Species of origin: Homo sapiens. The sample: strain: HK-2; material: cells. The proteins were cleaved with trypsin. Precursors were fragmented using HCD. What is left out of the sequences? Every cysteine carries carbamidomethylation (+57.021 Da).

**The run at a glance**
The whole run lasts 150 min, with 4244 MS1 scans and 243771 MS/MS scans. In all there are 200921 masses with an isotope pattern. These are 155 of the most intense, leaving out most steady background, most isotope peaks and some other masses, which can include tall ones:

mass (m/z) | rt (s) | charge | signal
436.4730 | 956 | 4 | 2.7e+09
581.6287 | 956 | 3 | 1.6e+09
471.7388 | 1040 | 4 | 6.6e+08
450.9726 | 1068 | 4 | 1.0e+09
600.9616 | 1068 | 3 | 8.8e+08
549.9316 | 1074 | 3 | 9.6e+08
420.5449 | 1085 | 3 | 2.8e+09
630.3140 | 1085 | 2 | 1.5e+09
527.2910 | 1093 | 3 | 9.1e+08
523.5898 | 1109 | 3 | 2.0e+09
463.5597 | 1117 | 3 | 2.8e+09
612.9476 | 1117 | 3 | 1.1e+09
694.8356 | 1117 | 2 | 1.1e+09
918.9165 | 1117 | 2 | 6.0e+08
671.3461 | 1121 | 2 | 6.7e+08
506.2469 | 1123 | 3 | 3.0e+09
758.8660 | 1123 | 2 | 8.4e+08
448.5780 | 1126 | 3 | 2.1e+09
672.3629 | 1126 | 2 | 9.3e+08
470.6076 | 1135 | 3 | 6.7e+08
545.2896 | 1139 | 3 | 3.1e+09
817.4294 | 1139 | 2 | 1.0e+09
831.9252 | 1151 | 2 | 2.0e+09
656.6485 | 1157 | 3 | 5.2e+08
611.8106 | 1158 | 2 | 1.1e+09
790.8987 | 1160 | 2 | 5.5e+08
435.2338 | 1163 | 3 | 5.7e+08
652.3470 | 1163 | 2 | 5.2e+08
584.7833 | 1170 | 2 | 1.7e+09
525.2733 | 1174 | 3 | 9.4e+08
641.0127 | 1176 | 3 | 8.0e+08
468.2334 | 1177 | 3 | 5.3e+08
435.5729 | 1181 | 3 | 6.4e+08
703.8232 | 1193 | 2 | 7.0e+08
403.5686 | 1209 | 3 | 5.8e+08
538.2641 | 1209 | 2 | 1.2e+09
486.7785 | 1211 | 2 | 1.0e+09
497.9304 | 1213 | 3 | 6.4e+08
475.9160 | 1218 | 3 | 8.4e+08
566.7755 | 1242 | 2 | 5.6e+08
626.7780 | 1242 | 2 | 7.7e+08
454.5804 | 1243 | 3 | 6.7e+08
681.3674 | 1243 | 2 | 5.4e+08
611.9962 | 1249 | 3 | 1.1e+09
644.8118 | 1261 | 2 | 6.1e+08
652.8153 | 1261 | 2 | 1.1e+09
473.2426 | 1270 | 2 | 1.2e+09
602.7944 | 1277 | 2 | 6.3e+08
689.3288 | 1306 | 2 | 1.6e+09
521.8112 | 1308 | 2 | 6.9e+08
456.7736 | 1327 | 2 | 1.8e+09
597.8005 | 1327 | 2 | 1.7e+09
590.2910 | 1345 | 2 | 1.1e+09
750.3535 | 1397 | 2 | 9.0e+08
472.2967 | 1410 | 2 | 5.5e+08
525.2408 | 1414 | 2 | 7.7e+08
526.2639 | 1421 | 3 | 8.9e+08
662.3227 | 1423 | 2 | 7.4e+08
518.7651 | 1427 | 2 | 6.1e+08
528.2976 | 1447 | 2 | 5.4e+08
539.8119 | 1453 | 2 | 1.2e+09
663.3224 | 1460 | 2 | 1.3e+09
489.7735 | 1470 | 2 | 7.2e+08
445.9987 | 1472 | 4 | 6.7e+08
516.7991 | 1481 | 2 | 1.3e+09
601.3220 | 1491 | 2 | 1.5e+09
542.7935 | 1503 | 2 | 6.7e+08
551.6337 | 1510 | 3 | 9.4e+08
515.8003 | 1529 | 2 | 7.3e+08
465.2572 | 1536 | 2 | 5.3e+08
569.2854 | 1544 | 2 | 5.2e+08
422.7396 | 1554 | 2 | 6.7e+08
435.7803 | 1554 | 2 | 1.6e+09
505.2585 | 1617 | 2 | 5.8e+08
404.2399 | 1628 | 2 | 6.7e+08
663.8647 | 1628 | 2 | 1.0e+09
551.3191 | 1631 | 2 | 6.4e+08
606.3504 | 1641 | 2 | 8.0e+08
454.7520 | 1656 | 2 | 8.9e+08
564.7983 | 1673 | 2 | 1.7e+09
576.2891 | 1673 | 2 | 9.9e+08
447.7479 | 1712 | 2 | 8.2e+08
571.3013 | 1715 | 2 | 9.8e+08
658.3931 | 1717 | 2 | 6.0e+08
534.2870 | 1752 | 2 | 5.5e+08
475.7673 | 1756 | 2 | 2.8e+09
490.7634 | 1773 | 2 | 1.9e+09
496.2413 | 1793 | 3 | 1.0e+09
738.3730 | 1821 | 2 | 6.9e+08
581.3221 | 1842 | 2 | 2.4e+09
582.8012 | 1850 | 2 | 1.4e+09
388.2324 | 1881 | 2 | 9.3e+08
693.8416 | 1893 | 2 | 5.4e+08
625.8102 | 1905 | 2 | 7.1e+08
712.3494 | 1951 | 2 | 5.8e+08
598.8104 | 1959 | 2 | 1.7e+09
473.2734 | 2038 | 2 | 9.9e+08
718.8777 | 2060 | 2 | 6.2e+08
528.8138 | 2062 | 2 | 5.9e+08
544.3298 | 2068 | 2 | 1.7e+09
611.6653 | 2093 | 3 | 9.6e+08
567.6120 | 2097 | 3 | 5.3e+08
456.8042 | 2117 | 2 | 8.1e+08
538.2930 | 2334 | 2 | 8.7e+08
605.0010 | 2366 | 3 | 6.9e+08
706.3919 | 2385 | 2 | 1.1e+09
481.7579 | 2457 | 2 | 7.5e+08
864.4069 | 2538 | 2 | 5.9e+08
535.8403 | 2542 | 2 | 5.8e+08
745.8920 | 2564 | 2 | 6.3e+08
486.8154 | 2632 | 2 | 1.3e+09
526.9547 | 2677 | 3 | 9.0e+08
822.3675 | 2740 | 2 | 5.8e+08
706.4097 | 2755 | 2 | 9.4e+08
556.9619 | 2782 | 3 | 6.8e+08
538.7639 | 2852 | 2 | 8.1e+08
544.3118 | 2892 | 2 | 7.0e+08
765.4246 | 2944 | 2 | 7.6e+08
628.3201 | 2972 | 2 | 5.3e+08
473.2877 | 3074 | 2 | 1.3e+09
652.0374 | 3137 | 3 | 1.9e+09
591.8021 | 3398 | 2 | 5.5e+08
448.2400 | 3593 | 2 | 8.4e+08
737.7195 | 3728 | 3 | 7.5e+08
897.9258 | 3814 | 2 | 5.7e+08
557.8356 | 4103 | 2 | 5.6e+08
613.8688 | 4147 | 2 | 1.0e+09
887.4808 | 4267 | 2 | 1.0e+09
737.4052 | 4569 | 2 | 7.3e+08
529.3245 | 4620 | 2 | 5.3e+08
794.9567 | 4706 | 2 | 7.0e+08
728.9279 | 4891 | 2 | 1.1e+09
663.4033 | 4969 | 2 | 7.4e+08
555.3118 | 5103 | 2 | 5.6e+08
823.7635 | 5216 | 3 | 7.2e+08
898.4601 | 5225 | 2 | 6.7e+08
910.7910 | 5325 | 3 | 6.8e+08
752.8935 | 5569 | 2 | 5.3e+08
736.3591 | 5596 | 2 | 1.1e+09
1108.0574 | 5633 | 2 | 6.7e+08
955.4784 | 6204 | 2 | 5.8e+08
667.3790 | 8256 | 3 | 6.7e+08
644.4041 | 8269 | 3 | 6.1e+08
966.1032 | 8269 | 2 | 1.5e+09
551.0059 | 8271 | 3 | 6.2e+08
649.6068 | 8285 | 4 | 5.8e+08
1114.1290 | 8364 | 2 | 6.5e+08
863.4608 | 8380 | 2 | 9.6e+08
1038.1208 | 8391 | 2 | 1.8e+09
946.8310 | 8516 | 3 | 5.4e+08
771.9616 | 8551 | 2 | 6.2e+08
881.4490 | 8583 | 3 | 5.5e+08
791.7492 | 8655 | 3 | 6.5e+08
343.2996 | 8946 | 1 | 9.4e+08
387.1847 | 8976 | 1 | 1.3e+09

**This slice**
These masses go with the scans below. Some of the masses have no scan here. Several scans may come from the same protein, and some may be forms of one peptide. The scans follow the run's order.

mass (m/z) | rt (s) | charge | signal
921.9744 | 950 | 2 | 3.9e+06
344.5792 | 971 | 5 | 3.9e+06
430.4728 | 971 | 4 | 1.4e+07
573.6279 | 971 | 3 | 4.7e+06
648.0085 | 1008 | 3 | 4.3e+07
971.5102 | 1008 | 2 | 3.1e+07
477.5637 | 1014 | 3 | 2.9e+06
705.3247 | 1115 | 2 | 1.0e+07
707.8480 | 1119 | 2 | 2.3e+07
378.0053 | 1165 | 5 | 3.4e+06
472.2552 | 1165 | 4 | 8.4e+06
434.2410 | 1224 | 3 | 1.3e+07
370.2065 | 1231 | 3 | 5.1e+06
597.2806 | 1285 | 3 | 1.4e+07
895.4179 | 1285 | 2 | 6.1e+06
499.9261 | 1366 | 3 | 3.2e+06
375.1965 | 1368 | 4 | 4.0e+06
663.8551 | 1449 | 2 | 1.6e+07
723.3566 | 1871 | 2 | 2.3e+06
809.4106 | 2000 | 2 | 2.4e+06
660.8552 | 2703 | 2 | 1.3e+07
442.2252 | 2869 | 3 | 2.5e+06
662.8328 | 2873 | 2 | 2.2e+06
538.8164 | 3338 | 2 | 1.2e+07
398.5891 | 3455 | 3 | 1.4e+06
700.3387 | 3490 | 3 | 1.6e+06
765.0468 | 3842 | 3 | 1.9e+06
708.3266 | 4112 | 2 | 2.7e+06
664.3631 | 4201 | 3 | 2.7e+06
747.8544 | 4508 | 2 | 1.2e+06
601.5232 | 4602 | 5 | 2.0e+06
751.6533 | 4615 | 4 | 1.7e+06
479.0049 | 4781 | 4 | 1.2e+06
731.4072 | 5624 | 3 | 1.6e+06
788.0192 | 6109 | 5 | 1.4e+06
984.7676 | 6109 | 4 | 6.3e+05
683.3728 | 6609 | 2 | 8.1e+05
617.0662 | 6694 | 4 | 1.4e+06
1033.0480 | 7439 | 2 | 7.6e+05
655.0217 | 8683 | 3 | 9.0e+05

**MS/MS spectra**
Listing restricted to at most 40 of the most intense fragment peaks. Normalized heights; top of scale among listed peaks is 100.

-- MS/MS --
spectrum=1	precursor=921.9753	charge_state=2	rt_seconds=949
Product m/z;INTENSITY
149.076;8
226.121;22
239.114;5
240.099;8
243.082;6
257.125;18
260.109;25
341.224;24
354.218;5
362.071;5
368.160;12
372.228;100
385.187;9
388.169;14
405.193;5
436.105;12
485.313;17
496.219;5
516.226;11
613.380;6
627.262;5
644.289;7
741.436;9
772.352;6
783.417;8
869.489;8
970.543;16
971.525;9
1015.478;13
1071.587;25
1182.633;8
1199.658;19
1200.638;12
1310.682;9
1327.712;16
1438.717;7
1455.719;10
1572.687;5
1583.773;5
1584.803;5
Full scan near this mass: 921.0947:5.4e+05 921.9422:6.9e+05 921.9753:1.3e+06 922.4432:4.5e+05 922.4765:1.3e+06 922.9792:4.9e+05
First choice: MQQQQQTTQQQLPQK (99%)
Fragment assignments: internal-PQ (226.121) | b2-NH3 (243.082) | internal-QQ (257.125) | b2 (260.109) | y3-H2O (354.218) | y3 (372.228) | internal-QQQ (385.187) | b3 (388.169) | y4 (485.313) | b4 (516.226) | y5 (613.380) | b5-NH3 (627.262) | b5 (644.289) | y6 (741.436) | b6 (772.352) | y13-H2O^2+ (783.417) | y7 (869.489) | y8 (970.543) | y9 (1071.587) | y10-NH3 (1182.633) | y10 (1199.658) | y11-NH3 (1310.682) | y11 (1327.712)

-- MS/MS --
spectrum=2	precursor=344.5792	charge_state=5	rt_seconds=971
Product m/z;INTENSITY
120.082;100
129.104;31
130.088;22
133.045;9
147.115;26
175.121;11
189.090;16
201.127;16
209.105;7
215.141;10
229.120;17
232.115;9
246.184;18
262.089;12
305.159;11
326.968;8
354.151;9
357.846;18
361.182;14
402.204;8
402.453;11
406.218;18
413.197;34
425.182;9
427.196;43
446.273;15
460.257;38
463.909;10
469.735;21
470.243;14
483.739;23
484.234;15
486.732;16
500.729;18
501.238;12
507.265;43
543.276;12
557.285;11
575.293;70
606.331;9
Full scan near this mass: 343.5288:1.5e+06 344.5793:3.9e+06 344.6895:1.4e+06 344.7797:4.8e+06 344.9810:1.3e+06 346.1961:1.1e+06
First choice: ISEHAPHGHFVTCVK (99%)
Fragment assignments: Imm-F (120.082) | y1-H2O (129.104) | y1-NH3 (130.088) | Imm-C(cam) (133.045) | y1 (147.115) | b2 (201.127) | y2 (246.184) | y3 (406.218) | internal-SEHA (425.182) | y12^3+ (463.909) | b9^2+ (483.739) | y4 (507.265) | y5 (606.331)

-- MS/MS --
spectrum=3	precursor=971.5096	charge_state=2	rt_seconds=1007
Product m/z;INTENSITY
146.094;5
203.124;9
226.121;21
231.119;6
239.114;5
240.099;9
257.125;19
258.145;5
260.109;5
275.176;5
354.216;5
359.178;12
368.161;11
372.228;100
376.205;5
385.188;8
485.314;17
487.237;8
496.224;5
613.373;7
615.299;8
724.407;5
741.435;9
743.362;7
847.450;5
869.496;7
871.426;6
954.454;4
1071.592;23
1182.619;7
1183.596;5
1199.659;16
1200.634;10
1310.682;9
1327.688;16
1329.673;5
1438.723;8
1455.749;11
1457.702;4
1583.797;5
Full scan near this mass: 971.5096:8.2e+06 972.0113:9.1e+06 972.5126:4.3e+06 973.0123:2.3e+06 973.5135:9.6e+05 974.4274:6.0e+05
Against scan 1, the neutral mass is about 99.07 Da heavier. The peaks in common include that scan's y3, y4, y5, y6, y7, y9, y10 and y11. Shifted by that mass: that scan's b2 to 359.178 (b3 here), b3 to 487.237 (b4 here), b4 to 615.299 (b5 here), b5 to 743.362 (b6 here), b6 to 871.426 (b7 here).
First choice: VMQQQQQTTQQQLPQK (99%)
Fragment assignments: a2 (203.124) | internal-PQ (226.121) | b2 (231.119) | y2-NH3 (258.145) | internal-MQ (260.109) | y2 (275.176) | y3-H2O (354.216) | b3 (359.178) | y3 (372.228) | internal-QQQ (385.188) | y4 (485.314) | b4 (487.237) | y5 (613.373) | b5 (615.299) | y6-NH3 (724.407) | y6 (741.435) | b6 (743.362) | y14-H2O^2+ (847.450) | y7 (869.496) | b7 (871.426) | b8-H2O (954.454) | y9 (1071.592) | y10-NH3 (1182.619) | y10 (1199.659) | y11-NH3 (1310.682) | y11 (1327.688) | y12-NH3 (1438.723) | y12 (1455.749) | b12 (1457.702)

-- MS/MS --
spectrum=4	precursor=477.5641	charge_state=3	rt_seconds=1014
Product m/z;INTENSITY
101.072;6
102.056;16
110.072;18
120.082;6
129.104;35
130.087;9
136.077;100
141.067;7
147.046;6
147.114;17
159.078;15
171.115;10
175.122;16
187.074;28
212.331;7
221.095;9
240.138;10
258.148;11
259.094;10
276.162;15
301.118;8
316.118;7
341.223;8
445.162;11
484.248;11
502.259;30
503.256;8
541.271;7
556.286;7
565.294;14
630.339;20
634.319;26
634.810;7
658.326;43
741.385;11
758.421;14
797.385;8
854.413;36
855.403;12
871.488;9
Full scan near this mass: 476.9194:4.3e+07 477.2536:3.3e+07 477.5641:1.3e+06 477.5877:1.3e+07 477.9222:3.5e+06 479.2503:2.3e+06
First choice: YGENIGYSEKDR (99%)
Fragment assignments: Imm-E (102.056) | Imm-Y (136.077) | y1 (175.122) | b2 (221.095) | internal-GEN (301.118) | y8^2+ (484.248) | y9^2+ (541.271) | y5 (634.319) | y6 (797.385) | y7 (854.413)

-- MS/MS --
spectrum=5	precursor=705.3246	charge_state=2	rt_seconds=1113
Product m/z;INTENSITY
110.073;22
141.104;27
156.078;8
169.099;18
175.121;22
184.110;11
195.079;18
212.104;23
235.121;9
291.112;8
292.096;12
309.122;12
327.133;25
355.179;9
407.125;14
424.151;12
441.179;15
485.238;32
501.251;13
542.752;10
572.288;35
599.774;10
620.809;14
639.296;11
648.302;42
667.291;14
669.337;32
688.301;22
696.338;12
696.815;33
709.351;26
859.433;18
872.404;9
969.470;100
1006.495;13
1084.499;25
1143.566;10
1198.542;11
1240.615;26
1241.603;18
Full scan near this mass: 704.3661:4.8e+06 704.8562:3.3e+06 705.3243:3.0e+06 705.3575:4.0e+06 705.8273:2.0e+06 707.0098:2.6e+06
First choice: NPNDPYHAYYR (99%)
Fragment assignments: Imm-H (110.073) | y1 (175.121) | a2 (184.110) | b2-NH3 (195.079) | b2 (212.104) | b3-NH3 (309.122) | internal-PND (327.133) | y5^2+ (355.179) | b4-NH3 (424.151) | b4 (441.179) | y7^2+ (485.238) | y3 (501.251) | y8^2+ (542.752) | y4 (572.288) | y9^2+ (599.774) | y10-H2O^2+ (639.296) | y10^2+ (648.302) | prec-NH3^2+ (696.815) | y5 (709.351) | y7 (969.470) | y8 (1084.499) | y9 (1198.542)

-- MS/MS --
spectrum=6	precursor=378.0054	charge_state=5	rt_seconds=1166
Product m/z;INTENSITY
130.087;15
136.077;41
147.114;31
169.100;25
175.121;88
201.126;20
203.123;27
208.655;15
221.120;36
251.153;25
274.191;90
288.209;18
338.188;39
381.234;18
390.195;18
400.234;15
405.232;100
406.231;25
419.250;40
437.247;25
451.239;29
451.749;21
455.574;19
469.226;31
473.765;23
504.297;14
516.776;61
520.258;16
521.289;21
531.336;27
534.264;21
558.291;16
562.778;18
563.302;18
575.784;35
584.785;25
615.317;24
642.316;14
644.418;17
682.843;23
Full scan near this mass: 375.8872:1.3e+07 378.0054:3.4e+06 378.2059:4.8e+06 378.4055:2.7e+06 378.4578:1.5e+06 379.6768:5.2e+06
First choice: LDHEAVHQHTLTVMVR (90%)
Fragment assignments: y1 (175.121) | a2 (201.126) | y3^2+ (203.123) | y2 (274.191) | a3 (338.188) | b10^3+ (390.195) | y3 (405.232) | y4 (504.297) | b9^2+ (534.264) | b10-H2O^2+ (575.784) | b10^2+ (584.785) | b12-H2O^2+ (682.843)

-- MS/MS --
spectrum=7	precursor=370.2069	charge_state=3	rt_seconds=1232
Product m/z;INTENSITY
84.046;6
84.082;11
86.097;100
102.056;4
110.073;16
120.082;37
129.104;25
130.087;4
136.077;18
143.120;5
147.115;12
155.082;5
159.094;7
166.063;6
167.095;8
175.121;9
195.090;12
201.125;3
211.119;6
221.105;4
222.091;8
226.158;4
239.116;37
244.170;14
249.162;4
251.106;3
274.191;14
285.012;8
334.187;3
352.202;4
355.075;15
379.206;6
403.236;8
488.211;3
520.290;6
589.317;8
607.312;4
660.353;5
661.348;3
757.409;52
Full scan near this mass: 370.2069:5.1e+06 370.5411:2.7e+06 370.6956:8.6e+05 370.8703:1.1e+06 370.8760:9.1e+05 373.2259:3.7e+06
First choice: ITHPAWEVR (99%)
Fragment assignments: Imm-E-H2O (84.046) | Imm-L/I (86.097) | Imm-E (102.056) | Imm-H (110.073) | Imm-W (159.094) | y1 (175.121) | internal-TH-H2O (221.105) | internal-TH (239.116) | y2 (274.191) | b3-H2O (334.187) | b3 (352.202) | y6^2+ (379.206) | y3 (403.236) | b5 (520.290) | y4 (589.317) | y5 (660.353) | y6 (757.409)

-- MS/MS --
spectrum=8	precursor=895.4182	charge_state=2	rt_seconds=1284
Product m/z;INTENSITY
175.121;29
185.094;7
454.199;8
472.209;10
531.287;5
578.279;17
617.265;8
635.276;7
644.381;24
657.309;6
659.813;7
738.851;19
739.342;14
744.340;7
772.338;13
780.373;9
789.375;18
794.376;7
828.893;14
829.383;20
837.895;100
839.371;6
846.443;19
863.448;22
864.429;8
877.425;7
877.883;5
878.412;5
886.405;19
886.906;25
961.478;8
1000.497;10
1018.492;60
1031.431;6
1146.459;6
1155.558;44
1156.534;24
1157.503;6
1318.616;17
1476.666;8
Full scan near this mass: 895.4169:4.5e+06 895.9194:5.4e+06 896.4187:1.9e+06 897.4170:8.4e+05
First choice: DPTGTYHGDSDLQLDR (99%)
Fragment assignments: y1 (175.121) | a2 (185.094) | b5-H2O (454.199) | b5 (472.209) | y10^2+ (578.279) | b6-H2O (617.265) | b6 (635.276) | y5 (644.381) | internal-PTGTYH (657.309) | y11^2+ (659.813) | y13^2+ (738.851) | a7 (744.340) | b7 (772.338) | y14-H2O^2+ (780.373) | y14^2+ (789.375) | y15-H2O^2+ (828.893) | y15-NH3^2+ (829.383) | y15^2+ (837.895) | y7 (846.443) | prec-H2O^2+ (886.405) | prec-NH3^2+ (886.906) | y8 (961.478) | y9 (1018.492) | b10 (1031.431) | b11 (1146.459) | y10 (1155.558) | y11 (1318.616)

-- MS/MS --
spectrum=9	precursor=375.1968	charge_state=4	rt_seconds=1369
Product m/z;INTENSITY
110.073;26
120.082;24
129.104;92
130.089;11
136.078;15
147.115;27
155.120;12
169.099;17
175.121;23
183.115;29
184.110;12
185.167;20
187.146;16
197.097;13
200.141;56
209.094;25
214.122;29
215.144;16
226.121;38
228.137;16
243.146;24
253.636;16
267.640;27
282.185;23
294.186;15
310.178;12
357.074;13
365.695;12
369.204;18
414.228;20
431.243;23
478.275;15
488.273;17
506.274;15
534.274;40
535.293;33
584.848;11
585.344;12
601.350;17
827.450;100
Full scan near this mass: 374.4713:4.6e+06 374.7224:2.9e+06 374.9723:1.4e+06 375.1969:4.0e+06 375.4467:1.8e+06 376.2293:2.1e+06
First choice: GTDYSILEIHHGR (90%)
Fragment assignments: Imm-H (110.073) | Imm-Y (136.078) | y1 (175.121) | y4^2+ (253.636) | y5^2+ (310.178) | y6-H2O^2+ (365.695) | y3 (369.204) | y7^2+ (431.243)

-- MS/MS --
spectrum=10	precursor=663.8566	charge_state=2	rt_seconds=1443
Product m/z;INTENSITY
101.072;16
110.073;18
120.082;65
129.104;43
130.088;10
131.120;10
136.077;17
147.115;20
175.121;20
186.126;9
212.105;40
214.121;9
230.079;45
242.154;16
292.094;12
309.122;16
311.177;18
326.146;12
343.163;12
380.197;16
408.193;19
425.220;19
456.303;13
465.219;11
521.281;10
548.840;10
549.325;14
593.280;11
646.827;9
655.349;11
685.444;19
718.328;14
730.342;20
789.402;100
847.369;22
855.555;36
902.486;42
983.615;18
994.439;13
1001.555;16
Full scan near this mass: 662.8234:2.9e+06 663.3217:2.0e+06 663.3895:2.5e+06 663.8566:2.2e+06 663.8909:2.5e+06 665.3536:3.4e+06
First choice: NPNVLPVQCTGK (99%)
Fragment assignments: Imm-Q (101.072) | y1-H2O (129.104) | y1-NH3 (130.088) | y1 (147.115) | y2-H2O (186.126) | b2 (212.105) | b3-NH3 (309.122) | internal-PNV (311.177) | b3 (326.146) | b4-NH3 (408.193) | b4 (425.220) | y4 (465.219) | b5-NH3 (521.281) | y5 (593.280) | y7 (789.402) | y8 (902.486) | y9 (1001.555)

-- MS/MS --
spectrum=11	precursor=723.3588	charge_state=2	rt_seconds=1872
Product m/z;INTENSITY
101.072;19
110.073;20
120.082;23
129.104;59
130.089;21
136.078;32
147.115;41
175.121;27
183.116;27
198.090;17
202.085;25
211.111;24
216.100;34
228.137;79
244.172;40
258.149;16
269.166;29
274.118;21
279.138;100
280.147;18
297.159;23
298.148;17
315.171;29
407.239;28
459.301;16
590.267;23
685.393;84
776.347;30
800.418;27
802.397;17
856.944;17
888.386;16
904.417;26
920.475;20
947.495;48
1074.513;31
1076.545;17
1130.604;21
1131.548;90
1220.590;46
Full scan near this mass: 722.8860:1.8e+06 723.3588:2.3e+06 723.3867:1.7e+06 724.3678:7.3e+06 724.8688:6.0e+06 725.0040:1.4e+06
First choice: AGSVGGLQWCGEPK (90%)
Fragment assignments: a2 (101.072) | y1-H2O (129.104) | y1-NH3 (130.089) | y1 (147.115) | b3-H2O (198.090) | b3 (216.100) | internal-GGL (228.137) | b4-H2O (297.159) | b4 (315.171) | y5 (590.267) | y6 (776.347) | y7 (904.417) | y9 (1074.513) | y10 (1131.548)

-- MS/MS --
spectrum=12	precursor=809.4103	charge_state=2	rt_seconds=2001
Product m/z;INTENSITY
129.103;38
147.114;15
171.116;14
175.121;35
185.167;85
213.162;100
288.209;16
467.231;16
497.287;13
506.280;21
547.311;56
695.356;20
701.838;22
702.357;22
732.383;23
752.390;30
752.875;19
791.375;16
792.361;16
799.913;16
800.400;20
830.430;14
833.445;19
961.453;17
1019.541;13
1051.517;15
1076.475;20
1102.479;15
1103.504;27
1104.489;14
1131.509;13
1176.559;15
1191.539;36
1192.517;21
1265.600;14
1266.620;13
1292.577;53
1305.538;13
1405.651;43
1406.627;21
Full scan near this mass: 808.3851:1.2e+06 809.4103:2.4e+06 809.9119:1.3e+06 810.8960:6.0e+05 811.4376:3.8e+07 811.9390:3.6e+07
First choice: VILTDDNDNAPQFR (90%)
Fragment assignments: y1 (175.121) | a2 (185.167) | b2 (213.162) | y4 (547.311) | y6 (732.383) | prec-H2O^2+ (800.400) | y8 (961.453) | y9 (1076.475) | y11 (1292.577) | y12 (1405.651)

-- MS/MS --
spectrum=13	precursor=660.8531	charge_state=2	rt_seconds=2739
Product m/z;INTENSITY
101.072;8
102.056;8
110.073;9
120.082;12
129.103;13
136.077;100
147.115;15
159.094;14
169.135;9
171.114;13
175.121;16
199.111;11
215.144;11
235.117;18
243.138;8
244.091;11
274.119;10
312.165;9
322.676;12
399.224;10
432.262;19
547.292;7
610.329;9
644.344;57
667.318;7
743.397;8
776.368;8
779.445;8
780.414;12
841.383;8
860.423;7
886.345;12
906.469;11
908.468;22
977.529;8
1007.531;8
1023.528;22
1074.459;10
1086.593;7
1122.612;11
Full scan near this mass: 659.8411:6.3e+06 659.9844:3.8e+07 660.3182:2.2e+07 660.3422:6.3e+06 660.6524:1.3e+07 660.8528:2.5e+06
First choice: TPVDESVTFIGR (90%)
Fragment assignments: Imm-E (102.056) | Imm-F (120.082) | a2 (171.114) | y1 (175.121) | b2 (199.111) | y11^2+ (610.329) | y7 (779.445) | y9 (1023.528) | y10 (1122.612)

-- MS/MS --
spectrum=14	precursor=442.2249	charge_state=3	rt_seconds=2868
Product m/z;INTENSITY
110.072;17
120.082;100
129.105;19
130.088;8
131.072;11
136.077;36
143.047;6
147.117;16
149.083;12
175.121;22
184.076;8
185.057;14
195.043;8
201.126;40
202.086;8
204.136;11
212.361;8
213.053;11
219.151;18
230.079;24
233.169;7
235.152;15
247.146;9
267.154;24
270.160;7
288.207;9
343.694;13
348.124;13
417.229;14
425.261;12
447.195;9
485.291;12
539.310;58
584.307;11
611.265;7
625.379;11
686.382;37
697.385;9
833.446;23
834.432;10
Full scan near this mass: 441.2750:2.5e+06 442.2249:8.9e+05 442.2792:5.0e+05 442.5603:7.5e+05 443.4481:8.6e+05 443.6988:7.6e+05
First choice: DNYVFFGGHIR (99%)
Fragment assignments: Imm-H (110.072) | Imm-F (120.082) | Imm-Y (136.077) | y1 (175.121) | a2 (202.086) | b2-NH3 (213.053) | internal-VF-CO (219.151) | b2 (230.079) | internal-VF (247.146) | y5^2+ (270.160) | y2 (288.207) | y6^2+ (343.694) | y7^2+ (417.229) | y3 (425.261) | y5 (539.310) | y6 (686.382) | y7 (833.446)

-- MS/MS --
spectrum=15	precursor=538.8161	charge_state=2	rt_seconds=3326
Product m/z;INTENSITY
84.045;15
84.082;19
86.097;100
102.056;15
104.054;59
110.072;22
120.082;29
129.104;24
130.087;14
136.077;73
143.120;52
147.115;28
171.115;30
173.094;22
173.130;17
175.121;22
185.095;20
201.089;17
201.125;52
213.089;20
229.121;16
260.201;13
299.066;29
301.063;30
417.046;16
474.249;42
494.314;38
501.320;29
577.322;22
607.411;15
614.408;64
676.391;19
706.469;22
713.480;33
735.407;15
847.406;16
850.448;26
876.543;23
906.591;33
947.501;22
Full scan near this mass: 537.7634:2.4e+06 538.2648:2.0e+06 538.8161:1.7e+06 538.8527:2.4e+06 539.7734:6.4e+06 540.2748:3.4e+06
First choice: EAYVLNIVR (99%)
Fragment assignments: Imm-E-H2O (84.045) | Imm-L/I (86.097) | a1 (102.056) | Imm-Y (136.077) | a2 (173.094) | y1 (175.121) | b2 (201.089) | y4 (501.320) | y5 (614.408) | y6 (713.480) | y7 (876.543)

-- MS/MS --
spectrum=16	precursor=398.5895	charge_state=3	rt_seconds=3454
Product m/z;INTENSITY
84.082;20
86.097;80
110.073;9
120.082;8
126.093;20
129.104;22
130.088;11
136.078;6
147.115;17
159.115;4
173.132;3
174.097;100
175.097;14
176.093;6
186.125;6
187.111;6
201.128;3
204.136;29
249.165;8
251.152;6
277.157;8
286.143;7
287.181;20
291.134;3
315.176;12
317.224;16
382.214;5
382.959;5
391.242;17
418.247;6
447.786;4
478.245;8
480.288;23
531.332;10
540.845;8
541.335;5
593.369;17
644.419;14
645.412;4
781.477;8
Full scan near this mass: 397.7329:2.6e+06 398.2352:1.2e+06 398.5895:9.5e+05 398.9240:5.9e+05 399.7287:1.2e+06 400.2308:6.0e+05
First choice: ISVIHLITAAR (95%)
Fragment assignments: Imm-L/I (86.097) | Imm-H (110.073) | a2 (173.132) | b2 (201.128) | y7^2+ (391.242) | y4 (418.247) | y8^2+ (447.786) | y5 (531.332) | y6 (644.419) | b6-H2O (645.412) | y7 (781.477)

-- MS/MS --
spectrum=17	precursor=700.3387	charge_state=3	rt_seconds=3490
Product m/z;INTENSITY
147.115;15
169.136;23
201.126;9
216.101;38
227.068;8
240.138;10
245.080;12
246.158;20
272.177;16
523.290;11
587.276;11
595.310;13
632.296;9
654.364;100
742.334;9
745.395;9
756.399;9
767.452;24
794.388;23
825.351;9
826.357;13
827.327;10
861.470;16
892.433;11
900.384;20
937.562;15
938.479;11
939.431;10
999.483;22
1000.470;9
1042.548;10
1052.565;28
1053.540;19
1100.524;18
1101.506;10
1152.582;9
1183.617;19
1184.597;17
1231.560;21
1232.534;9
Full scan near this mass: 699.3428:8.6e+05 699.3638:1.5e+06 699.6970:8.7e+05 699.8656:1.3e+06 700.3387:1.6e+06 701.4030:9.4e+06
First choice: EDAPVGSLVMTVSAHDEDAR (90%)
Fragment assignments: b2-H2O (227.068) | b2 (245.080) | y2 (246.158) | y15^2+ (794.388) | y17^2+ (892.433) | y8 (900.384) | b10 (999.483) | b11 (1100.524) | y11 (1231.560)

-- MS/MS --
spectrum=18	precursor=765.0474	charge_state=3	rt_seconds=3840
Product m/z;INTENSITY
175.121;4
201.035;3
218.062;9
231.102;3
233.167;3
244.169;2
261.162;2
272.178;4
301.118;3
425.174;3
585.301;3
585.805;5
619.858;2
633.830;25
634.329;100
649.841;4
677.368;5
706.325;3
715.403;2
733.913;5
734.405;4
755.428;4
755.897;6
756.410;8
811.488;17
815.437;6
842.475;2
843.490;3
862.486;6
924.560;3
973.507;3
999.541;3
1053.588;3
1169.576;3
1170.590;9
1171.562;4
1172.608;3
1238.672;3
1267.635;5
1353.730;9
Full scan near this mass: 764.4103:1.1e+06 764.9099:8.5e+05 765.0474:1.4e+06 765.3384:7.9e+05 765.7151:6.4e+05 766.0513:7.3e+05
First choice: GCMDSIYLN[Deamidated]GQELPLNSKPR (90%)
Fragment assignments: y1 (175.121) | b2 (218.062) | y2 (272.178) | internal-N[Deamidated]GQ (301.118) | y11^2+ (619.858) | y12^2+ (677.368) | y13^2+ (733.913) | y7 (811.488) | y14^2+ (815.437) | y8 (924.560) | y12 (1353.730)

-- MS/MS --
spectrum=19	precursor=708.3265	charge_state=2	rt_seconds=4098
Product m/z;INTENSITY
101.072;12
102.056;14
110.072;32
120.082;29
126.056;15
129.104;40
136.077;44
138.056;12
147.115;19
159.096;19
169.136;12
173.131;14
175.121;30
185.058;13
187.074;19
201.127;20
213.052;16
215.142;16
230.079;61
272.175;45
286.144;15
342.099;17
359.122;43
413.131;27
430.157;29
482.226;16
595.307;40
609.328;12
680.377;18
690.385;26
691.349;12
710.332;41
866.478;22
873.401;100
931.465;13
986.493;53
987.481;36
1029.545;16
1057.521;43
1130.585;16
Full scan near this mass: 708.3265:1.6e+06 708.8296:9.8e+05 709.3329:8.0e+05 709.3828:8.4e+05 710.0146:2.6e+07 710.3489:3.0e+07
First choice: DNEALYDICFR (99%)
Fragment assignments: Imm-E (102.056) | Imm-F (120.082) | Imm-Y (136.077) | y1 (175.121) | b2-NH3 (213.052) | b2 (230.079) | b3-NH3 (342.099) | b3 (359.122) | b4-NH3 (413.131) | b4 (430.157) | y3 (482.226) | y4 (595.307) | y5 (710.332) | y6 (873.401) | y7 (986.493) | y8 (1057.521)

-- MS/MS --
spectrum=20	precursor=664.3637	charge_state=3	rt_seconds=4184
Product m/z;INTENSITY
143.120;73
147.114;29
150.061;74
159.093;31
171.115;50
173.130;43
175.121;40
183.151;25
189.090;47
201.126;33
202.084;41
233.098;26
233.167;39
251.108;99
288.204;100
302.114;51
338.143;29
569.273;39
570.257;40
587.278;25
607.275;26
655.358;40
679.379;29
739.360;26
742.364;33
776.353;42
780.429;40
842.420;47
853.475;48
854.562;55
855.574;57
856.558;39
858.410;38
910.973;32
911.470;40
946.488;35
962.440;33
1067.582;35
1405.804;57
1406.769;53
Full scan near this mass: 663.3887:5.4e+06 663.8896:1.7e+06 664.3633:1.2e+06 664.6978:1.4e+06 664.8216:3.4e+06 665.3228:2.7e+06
First choice: VADN[Deamidated]GKPQLSSLTYIDIR (85%)
Fragment assignments: a2 (143.120) | b2 (171.115) | y1 (175.121) | y2 (288.204) | y5 (679.379) | y6 (780.429) | y15^2+ (853.475) | y16^2+ (910.973) | y16^2+ M+1 (911.470) | y17^2+ (946.488) | y9 (1067.582)

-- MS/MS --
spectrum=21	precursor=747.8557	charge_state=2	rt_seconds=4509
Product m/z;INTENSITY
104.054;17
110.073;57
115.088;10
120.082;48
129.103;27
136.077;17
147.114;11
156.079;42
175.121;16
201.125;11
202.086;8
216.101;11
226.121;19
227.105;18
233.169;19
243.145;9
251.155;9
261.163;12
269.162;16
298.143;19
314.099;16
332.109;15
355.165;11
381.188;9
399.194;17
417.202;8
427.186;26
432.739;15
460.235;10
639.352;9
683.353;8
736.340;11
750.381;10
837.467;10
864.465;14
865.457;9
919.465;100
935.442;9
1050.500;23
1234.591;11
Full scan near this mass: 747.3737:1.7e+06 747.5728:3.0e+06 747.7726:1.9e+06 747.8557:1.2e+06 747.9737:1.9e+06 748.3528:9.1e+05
First choice: EDSLMPEEEFLR (75%)
Fragment assignments: Imm-M (104.054) | Imm-F (120.082) | y1 (175.121) | b3-H2O (314.099) | b3 (332.109) | b4-H2O (427.186) | y7^2+ (460.235) | y7 (919.465) | y8 (1050.500)

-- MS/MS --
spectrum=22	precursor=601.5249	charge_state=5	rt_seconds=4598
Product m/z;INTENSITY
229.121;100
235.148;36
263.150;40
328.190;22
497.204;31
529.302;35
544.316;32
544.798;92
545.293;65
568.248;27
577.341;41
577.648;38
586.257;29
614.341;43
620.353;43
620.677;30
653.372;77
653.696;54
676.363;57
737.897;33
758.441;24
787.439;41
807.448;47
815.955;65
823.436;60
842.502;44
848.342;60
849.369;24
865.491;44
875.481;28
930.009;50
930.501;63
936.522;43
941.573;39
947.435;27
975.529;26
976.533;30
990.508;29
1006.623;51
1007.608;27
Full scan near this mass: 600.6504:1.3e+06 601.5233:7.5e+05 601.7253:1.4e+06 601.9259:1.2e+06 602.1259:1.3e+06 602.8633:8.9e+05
First choice: EQQEAFDVVVEVTEEHKPSAVAHVVVK (90%)
Fragment assignments: internal-VVE (328.190) | b4-H2O (497.204) | y15^3+ (544.316) | b5-H2O (568.248) | y16^3+ (577.341) | b5 (586.257) | y17^3+ (620.353) | y18^3+ (653.372) | y15-NH3^2+ (807.448) | y15^2+ (815.955) | b7 (848.342) | y16^2+ (865.491) | y17^2+ (930.009) | b8 (947.435) | y10 (1006.623)

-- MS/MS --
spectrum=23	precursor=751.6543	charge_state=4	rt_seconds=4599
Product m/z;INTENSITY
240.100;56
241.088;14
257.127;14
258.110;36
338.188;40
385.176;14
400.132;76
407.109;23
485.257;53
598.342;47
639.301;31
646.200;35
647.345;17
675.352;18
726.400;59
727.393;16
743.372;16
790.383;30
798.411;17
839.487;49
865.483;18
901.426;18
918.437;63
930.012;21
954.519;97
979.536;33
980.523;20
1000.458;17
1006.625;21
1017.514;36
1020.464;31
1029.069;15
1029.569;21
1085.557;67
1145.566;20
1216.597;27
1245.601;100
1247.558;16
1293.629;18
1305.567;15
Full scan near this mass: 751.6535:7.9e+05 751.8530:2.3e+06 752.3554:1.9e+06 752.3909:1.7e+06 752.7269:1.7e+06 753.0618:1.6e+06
The same neutral mass as scan 22, in a different charge state and at about the same time. The peaks in common include that scan's y10, y16^2+ and y17^2+.
First choice: EQQEAFDVVVEVTEEHKPSAVAHVVVK (60%)
Fragment assignments: b2-H2O (240.100) | b2-NH3 (241.088) | b2 (258.110) | y16^2+ (865.483) | y17^2+ (930.012) | y18^2+ (979.536) | y10 (1006.625) | y19^2+ (1029.069) | y19^2+ M+1 (1029.569) | b10 (1145.566)

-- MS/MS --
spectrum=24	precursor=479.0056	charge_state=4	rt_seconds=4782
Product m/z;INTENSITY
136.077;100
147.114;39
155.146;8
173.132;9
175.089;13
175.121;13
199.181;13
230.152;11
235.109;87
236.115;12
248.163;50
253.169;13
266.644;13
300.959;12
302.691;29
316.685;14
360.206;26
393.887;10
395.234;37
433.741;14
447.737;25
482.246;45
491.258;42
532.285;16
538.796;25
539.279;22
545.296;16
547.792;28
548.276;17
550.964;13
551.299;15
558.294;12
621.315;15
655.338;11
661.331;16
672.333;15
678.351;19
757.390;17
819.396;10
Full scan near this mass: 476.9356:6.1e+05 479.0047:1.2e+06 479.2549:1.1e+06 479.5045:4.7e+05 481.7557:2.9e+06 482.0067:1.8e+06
First choice: DFLRPQHSLFNYFTK (99%)
Fragment assignments: Imm-Y (136.077) | y1 (147.114) | y2-H2O (230.152) | a2 (235.109) | y2 (248.163) | b4^2+ (266.644) | y3 (395.234) | b7^2+ (447.737) | b8-H2O^2+ (482.246) | b8^2+ (491.258) | b4 (532.285) | b9-H2O^2+ (538.796) | b9-NH3^2+ (539.279) | b9^2+ (547.792) | y13^3+ (550.964) | y13^3+ M+1 (551.299) | y4 (558.294) | b10^2+ (621.315) | y5 (672.333) | b11^2+ (678.351) | b6 (757.390) | y6 (819.396)

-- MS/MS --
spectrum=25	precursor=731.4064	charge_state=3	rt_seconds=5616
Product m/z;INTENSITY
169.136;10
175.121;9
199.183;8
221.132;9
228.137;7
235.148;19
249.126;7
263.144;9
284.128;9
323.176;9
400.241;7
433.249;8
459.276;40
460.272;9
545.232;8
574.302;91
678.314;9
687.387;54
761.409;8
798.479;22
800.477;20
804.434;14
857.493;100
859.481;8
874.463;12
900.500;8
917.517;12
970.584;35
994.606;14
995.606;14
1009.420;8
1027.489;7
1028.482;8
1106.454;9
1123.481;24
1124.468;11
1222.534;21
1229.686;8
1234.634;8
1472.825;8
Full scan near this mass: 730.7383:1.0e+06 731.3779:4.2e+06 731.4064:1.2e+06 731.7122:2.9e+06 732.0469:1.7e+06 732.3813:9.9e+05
First choice: VYESAAVGSVVLQVTALDKDK (60%)
Fragment assignments: a2 (235.148) | b2 (263.144) | y17^2+ (857.493) | y11 (1229.686) | y14 (1472.825)

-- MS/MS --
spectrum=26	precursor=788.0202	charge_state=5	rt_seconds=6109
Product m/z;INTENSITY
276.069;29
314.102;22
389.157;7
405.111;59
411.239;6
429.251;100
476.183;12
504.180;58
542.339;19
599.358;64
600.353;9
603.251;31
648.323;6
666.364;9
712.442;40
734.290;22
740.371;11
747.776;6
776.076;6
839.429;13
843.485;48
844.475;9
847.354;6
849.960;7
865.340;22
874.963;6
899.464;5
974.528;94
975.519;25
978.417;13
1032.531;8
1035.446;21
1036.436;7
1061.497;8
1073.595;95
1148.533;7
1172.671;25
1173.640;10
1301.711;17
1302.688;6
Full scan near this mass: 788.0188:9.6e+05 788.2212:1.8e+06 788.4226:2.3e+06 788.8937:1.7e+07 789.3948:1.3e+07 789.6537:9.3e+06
First choice: AMPVFEKPFYSAEIAESIQVHSPVVHVQANSPEGLK (60%)
Fragment assignments: y22^3+ (776.076) | y16^2+ (849.960) | b19-NH3^2+ (1061.497)

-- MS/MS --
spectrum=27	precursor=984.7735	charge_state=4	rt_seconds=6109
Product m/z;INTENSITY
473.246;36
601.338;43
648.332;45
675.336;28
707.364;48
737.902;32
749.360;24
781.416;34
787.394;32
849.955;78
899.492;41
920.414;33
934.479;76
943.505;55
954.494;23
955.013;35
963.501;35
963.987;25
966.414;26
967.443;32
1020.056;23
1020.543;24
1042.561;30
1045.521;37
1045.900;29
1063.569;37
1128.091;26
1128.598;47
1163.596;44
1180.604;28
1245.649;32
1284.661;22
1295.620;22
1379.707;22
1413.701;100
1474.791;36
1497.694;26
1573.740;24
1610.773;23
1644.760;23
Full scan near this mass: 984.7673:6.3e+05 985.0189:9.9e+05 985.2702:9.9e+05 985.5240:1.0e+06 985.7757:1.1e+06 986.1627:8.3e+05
First choice: AMPVFEKPFYSAEIAESIQVHSPVVHVQANSPEGLK (90%)
Fragment assignments: y14^2+ (737.902) | b13^2+ (749.360) | y15^2+ (781.416) | y16^2+ (849.955) | y17^2+ (899.492) | y18-H2O^2+ (954.494) | y18-NH3^2+ (955.013) | y18^2+ (963.501) | y19^2+ (1020.056) | y10 (1042.561) | y20^2+ (1063.569) | y21^2+ (1128.091) | y21^2+ M+1 (1128.598) | y22^2+ (1163.596) | y24^2+ (1284.661) | y14 (1474.791) | b13 (1497.694) | b14 (1610.773)

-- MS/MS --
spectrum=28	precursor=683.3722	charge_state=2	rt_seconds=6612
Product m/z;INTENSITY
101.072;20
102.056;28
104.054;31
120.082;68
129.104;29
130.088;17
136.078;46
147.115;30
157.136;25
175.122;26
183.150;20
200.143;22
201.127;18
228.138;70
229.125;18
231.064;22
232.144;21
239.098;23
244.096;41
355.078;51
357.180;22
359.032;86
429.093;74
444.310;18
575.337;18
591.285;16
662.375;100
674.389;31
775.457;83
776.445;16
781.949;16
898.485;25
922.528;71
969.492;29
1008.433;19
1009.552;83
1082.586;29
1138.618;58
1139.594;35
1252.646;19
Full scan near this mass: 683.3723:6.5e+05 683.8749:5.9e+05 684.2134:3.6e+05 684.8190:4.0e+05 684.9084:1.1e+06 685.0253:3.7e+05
First choice: INESFISMVIGR (99%)
Fragment assignments: Imm-E (102.056) | Imm-M (104.054) | Imm-F (120.082) | y1 (175.122) | a2 (200.143) | internal-IS (201.127) | b2 (228.138) | y2 (232.144) | internal-NE (244.096) | b3 (357.180) | y5 (575.337) | b5 (591.285) | y6 (662.375) | y7 (775.457) | y8 (922.528) | y9 (1009.552) | y10 (1138.618) | y11 (1252.646)

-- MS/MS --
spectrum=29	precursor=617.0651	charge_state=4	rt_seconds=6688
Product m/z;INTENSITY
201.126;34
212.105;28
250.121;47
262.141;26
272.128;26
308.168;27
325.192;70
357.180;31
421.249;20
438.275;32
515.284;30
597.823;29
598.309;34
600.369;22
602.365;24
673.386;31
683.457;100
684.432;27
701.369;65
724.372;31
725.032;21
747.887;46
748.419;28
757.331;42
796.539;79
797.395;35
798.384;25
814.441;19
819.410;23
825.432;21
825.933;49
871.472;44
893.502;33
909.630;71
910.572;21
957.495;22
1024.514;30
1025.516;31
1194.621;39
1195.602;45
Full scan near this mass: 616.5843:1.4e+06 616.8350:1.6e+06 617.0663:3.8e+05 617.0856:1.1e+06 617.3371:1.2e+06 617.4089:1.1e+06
First choice: NYQFDFLRPQHSLFNYFTK (60%)
Fragment assignments: a2 (250.121) | y6 (819.410) | y13^2+ (825.933)

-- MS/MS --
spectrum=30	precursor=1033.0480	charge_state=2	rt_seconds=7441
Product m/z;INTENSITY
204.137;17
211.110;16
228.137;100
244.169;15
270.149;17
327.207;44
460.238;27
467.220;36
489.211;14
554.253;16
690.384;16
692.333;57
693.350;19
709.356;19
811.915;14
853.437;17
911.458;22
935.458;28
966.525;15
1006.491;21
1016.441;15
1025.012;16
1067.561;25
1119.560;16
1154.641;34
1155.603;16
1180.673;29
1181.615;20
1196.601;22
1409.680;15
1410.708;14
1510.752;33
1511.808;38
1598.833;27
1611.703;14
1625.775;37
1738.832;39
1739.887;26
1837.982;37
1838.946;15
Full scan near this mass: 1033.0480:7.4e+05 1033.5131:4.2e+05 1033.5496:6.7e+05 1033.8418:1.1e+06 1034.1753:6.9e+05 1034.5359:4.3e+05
First choice: VQVLDTNDLRPLFSPTSY (99%)
Fragment assignments: b2-NH3 (211.110) | b2 (228.137) | b3 (327.207) | y4 (467.220) | y5 (554.253) | y8 (911.458) | y9 (1067.561) | y12 (1409.680) | y13 (1510.752) | b13 (1511.808) | b14 (1598.833) | y14 (1625.775) | y15 (1738.832)

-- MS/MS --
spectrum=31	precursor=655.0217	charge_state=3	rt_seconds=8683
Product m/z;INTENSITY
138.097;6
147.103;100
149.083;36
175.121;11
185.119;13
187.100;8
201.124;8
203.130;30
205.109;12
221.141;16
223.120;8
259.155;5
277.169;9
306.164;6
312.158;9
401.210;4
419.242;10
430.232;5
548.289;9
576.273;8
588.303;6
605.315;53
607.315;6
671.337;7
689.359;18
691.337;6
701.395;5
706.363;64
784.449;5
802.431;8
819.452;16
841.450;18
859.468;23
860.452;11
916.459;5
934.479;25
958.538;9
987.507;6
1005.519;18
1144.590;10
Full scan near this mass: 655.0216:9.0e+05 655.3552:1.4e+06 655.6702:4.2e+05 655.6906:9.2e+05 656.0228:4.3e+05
First choice: TPVDYLLGVADLTGELMR (99%)
Fragment assignments: y1 (175.121) | y2 (306.164) | internal-PVD (312.158) | internal-ADLT (401.210) | y3 (419.242) | y4 (548.289) | b5 (576.273) | y5 (605.315) | b6-H2O (671.337) | b6 (689.359) | internal-PVDYLL (701.395) | y6 (706.363) | b7 (802.431) | y7 (819.452) | b8-H2O (841.450) | b8 (859.468) | y8-H2O (916.459) | y8 (934.479) | b9 (958.538) | y9-H2O (987.507) | y9 (1005.519) | b11 (1144.590)

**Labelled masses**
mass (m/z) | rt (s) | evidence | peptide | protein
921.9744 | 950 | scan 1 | MQQQQQTTQQQLPQK | SF3A1
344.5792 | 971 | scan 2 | ISEHAPHGHFVTCVK | FAT1
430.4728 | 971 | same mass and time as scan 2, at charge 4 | ISEHAPHGHFVTCVK | FAT1
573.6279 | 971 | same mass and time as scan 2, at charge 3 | ISEHAPHGHFVTCVK | FAT1
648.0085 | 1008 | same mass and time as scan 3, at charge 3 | VMQQQQQTTQQQLPQK | SF3A1
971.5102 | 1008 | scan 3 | VMQQQQQTTQQQLPQK | SF3A1
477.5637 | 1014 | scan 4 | YGENIGYSEKDR | ATP1B1
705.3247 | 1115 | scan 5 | NPNDPYHAYYR | SF3A1
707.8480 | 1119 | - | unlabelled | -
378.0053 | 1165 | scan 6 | LDHEAVHQHTLTVMVR | FAT1
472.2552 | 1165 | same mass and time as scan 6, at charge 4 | LDHEAVHQHTLTVMVR | FAT1
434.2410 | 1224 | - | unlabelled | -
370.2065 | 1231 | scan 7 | ITHPAWEVR | FAT1
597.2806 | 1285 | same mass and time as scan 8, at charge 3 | DPTGTYHGDSDLQLDR | TUBB
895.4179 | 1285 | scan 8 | DPTGTYHGDSDLQLDR | TUBB
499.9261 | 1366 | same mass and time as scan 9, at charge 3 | GTDYSILEIHHGR | FAT1
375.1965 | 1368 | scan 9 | GTDYSILEIHHGR | FAT1
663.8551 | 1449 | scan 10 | NPNVLPVQCTGK | ATP1B1
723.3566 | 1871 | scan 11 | AGSVGGLQWCGEPK | MCMBP
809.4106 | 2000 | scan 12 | VILTDDNDNAPQFR | FAT1
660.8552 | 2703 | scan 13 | TPVDESVTFIGR | WASHC5
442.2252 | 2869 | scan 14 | DNYVFFGGHIR | FAT1
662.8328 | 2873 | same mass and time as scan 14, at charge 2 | DNYVFFGGHIR | FAT1
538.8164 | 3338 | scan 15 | EAYVLNIVR | ATP1B1
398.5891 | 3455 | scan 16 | ISVIHLITAAR | CDIPT
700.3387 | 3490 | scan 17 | EDAPVGSLVMTVSAHDEDAR | FAT1
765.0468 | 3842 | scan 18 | GCMDSIYLN[Deamidated]GQELPLNSKPR | FAT1
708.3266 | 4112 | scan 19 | DNEALYDICFR | TUBB (or a close relative)
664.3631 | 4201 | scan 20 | VADN[Deamidated]GKPQLSSLTYIDIR | FAT1
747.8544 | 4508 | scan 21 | EDSLMPEEEFLR (uncertain) | SF3A1, if the peptide is right
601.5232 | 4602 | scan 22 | EQQEAFDVVVEVTEEHKPSAVAHVVVK | FAT1
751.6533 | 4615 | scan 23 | EQQEAFDVVVEVTEEHKPSAVAHVVVK (uncertain) | FAT1, if the peptide is right
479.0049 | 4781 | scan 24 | DFLRPQHSLFNYFTK | SF3A1
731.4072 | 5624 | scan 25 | VYESAAVGSVVLQVTALDKDK (uncertain) | FAT1, if the peptide is right
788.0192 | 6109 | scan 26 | AMPVFEKPFYSAEIAESIQVHSPVVHVQANSPEGLK (uncertain) | FAT1, if the peptide is right
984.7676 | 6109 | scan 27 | AMPVFEKPFYSAEIAESIQVHSPVVHVQANSPEGLK | FAT1
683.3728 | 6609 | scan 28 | INESFISMVIGR | WASHC5
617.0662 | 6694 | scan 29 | NYQFDFLRPQHSLFNYFTK (uncertain) | SF3A1, if the peptide is right
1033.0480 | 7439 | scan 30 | VQVLDTNDLRPLFSPTSY | FAT1
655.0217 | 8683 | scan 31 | TPVDYLLGVADLTGELMR | TSNAX

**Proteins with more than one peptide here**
- Scans 1, 3, 5 and 24: 4 peptides of Splicing factor 3A subunit 1 (SF3A1, Q15459). These scans cover residues 85-95, 116-131 and 196-210 of its 793 residues. Scans 21 and 29 may belong here too.
- Scans 2, 6, 7, 9, 12, 14, 17, 18, 20, 22, 27 and 30: 12 peptides of Protocadherin Fat 1 (FAT1, Q14517). These scans cover residues 63-71, 137-154, 1045-1064, 1520-1535, 2042-2068, 2178-2213, 2399-2413, 2584-2597, 3517-3534, 3873-3885, 3947-3957 and 3975-3994 of its 4588 residues. Scans 23, 25 and 26 may belong here too.
- Scans 4, 10 and 15: 3 peptides of Sodium/potassium-transporting ATPase subunit beta-1 (ATP1B1, P05026). These scans cover residues 99-107, 205-216 and 279-290 of its 303 residues.
- Scans 8 and 19: 2 peptides of Tubulin beta chain (TUBB, P07437). These scans cover residues 31-46 and 203-213 of its 444 residues. 1 of the peptides could also come from a close relative.
- Scans 13 and 28: 2 peptides of WASH complex subunit 5 (WASHC5, Q12768). These scans cover residues 217-228 and 812-823 of its 1159 residues.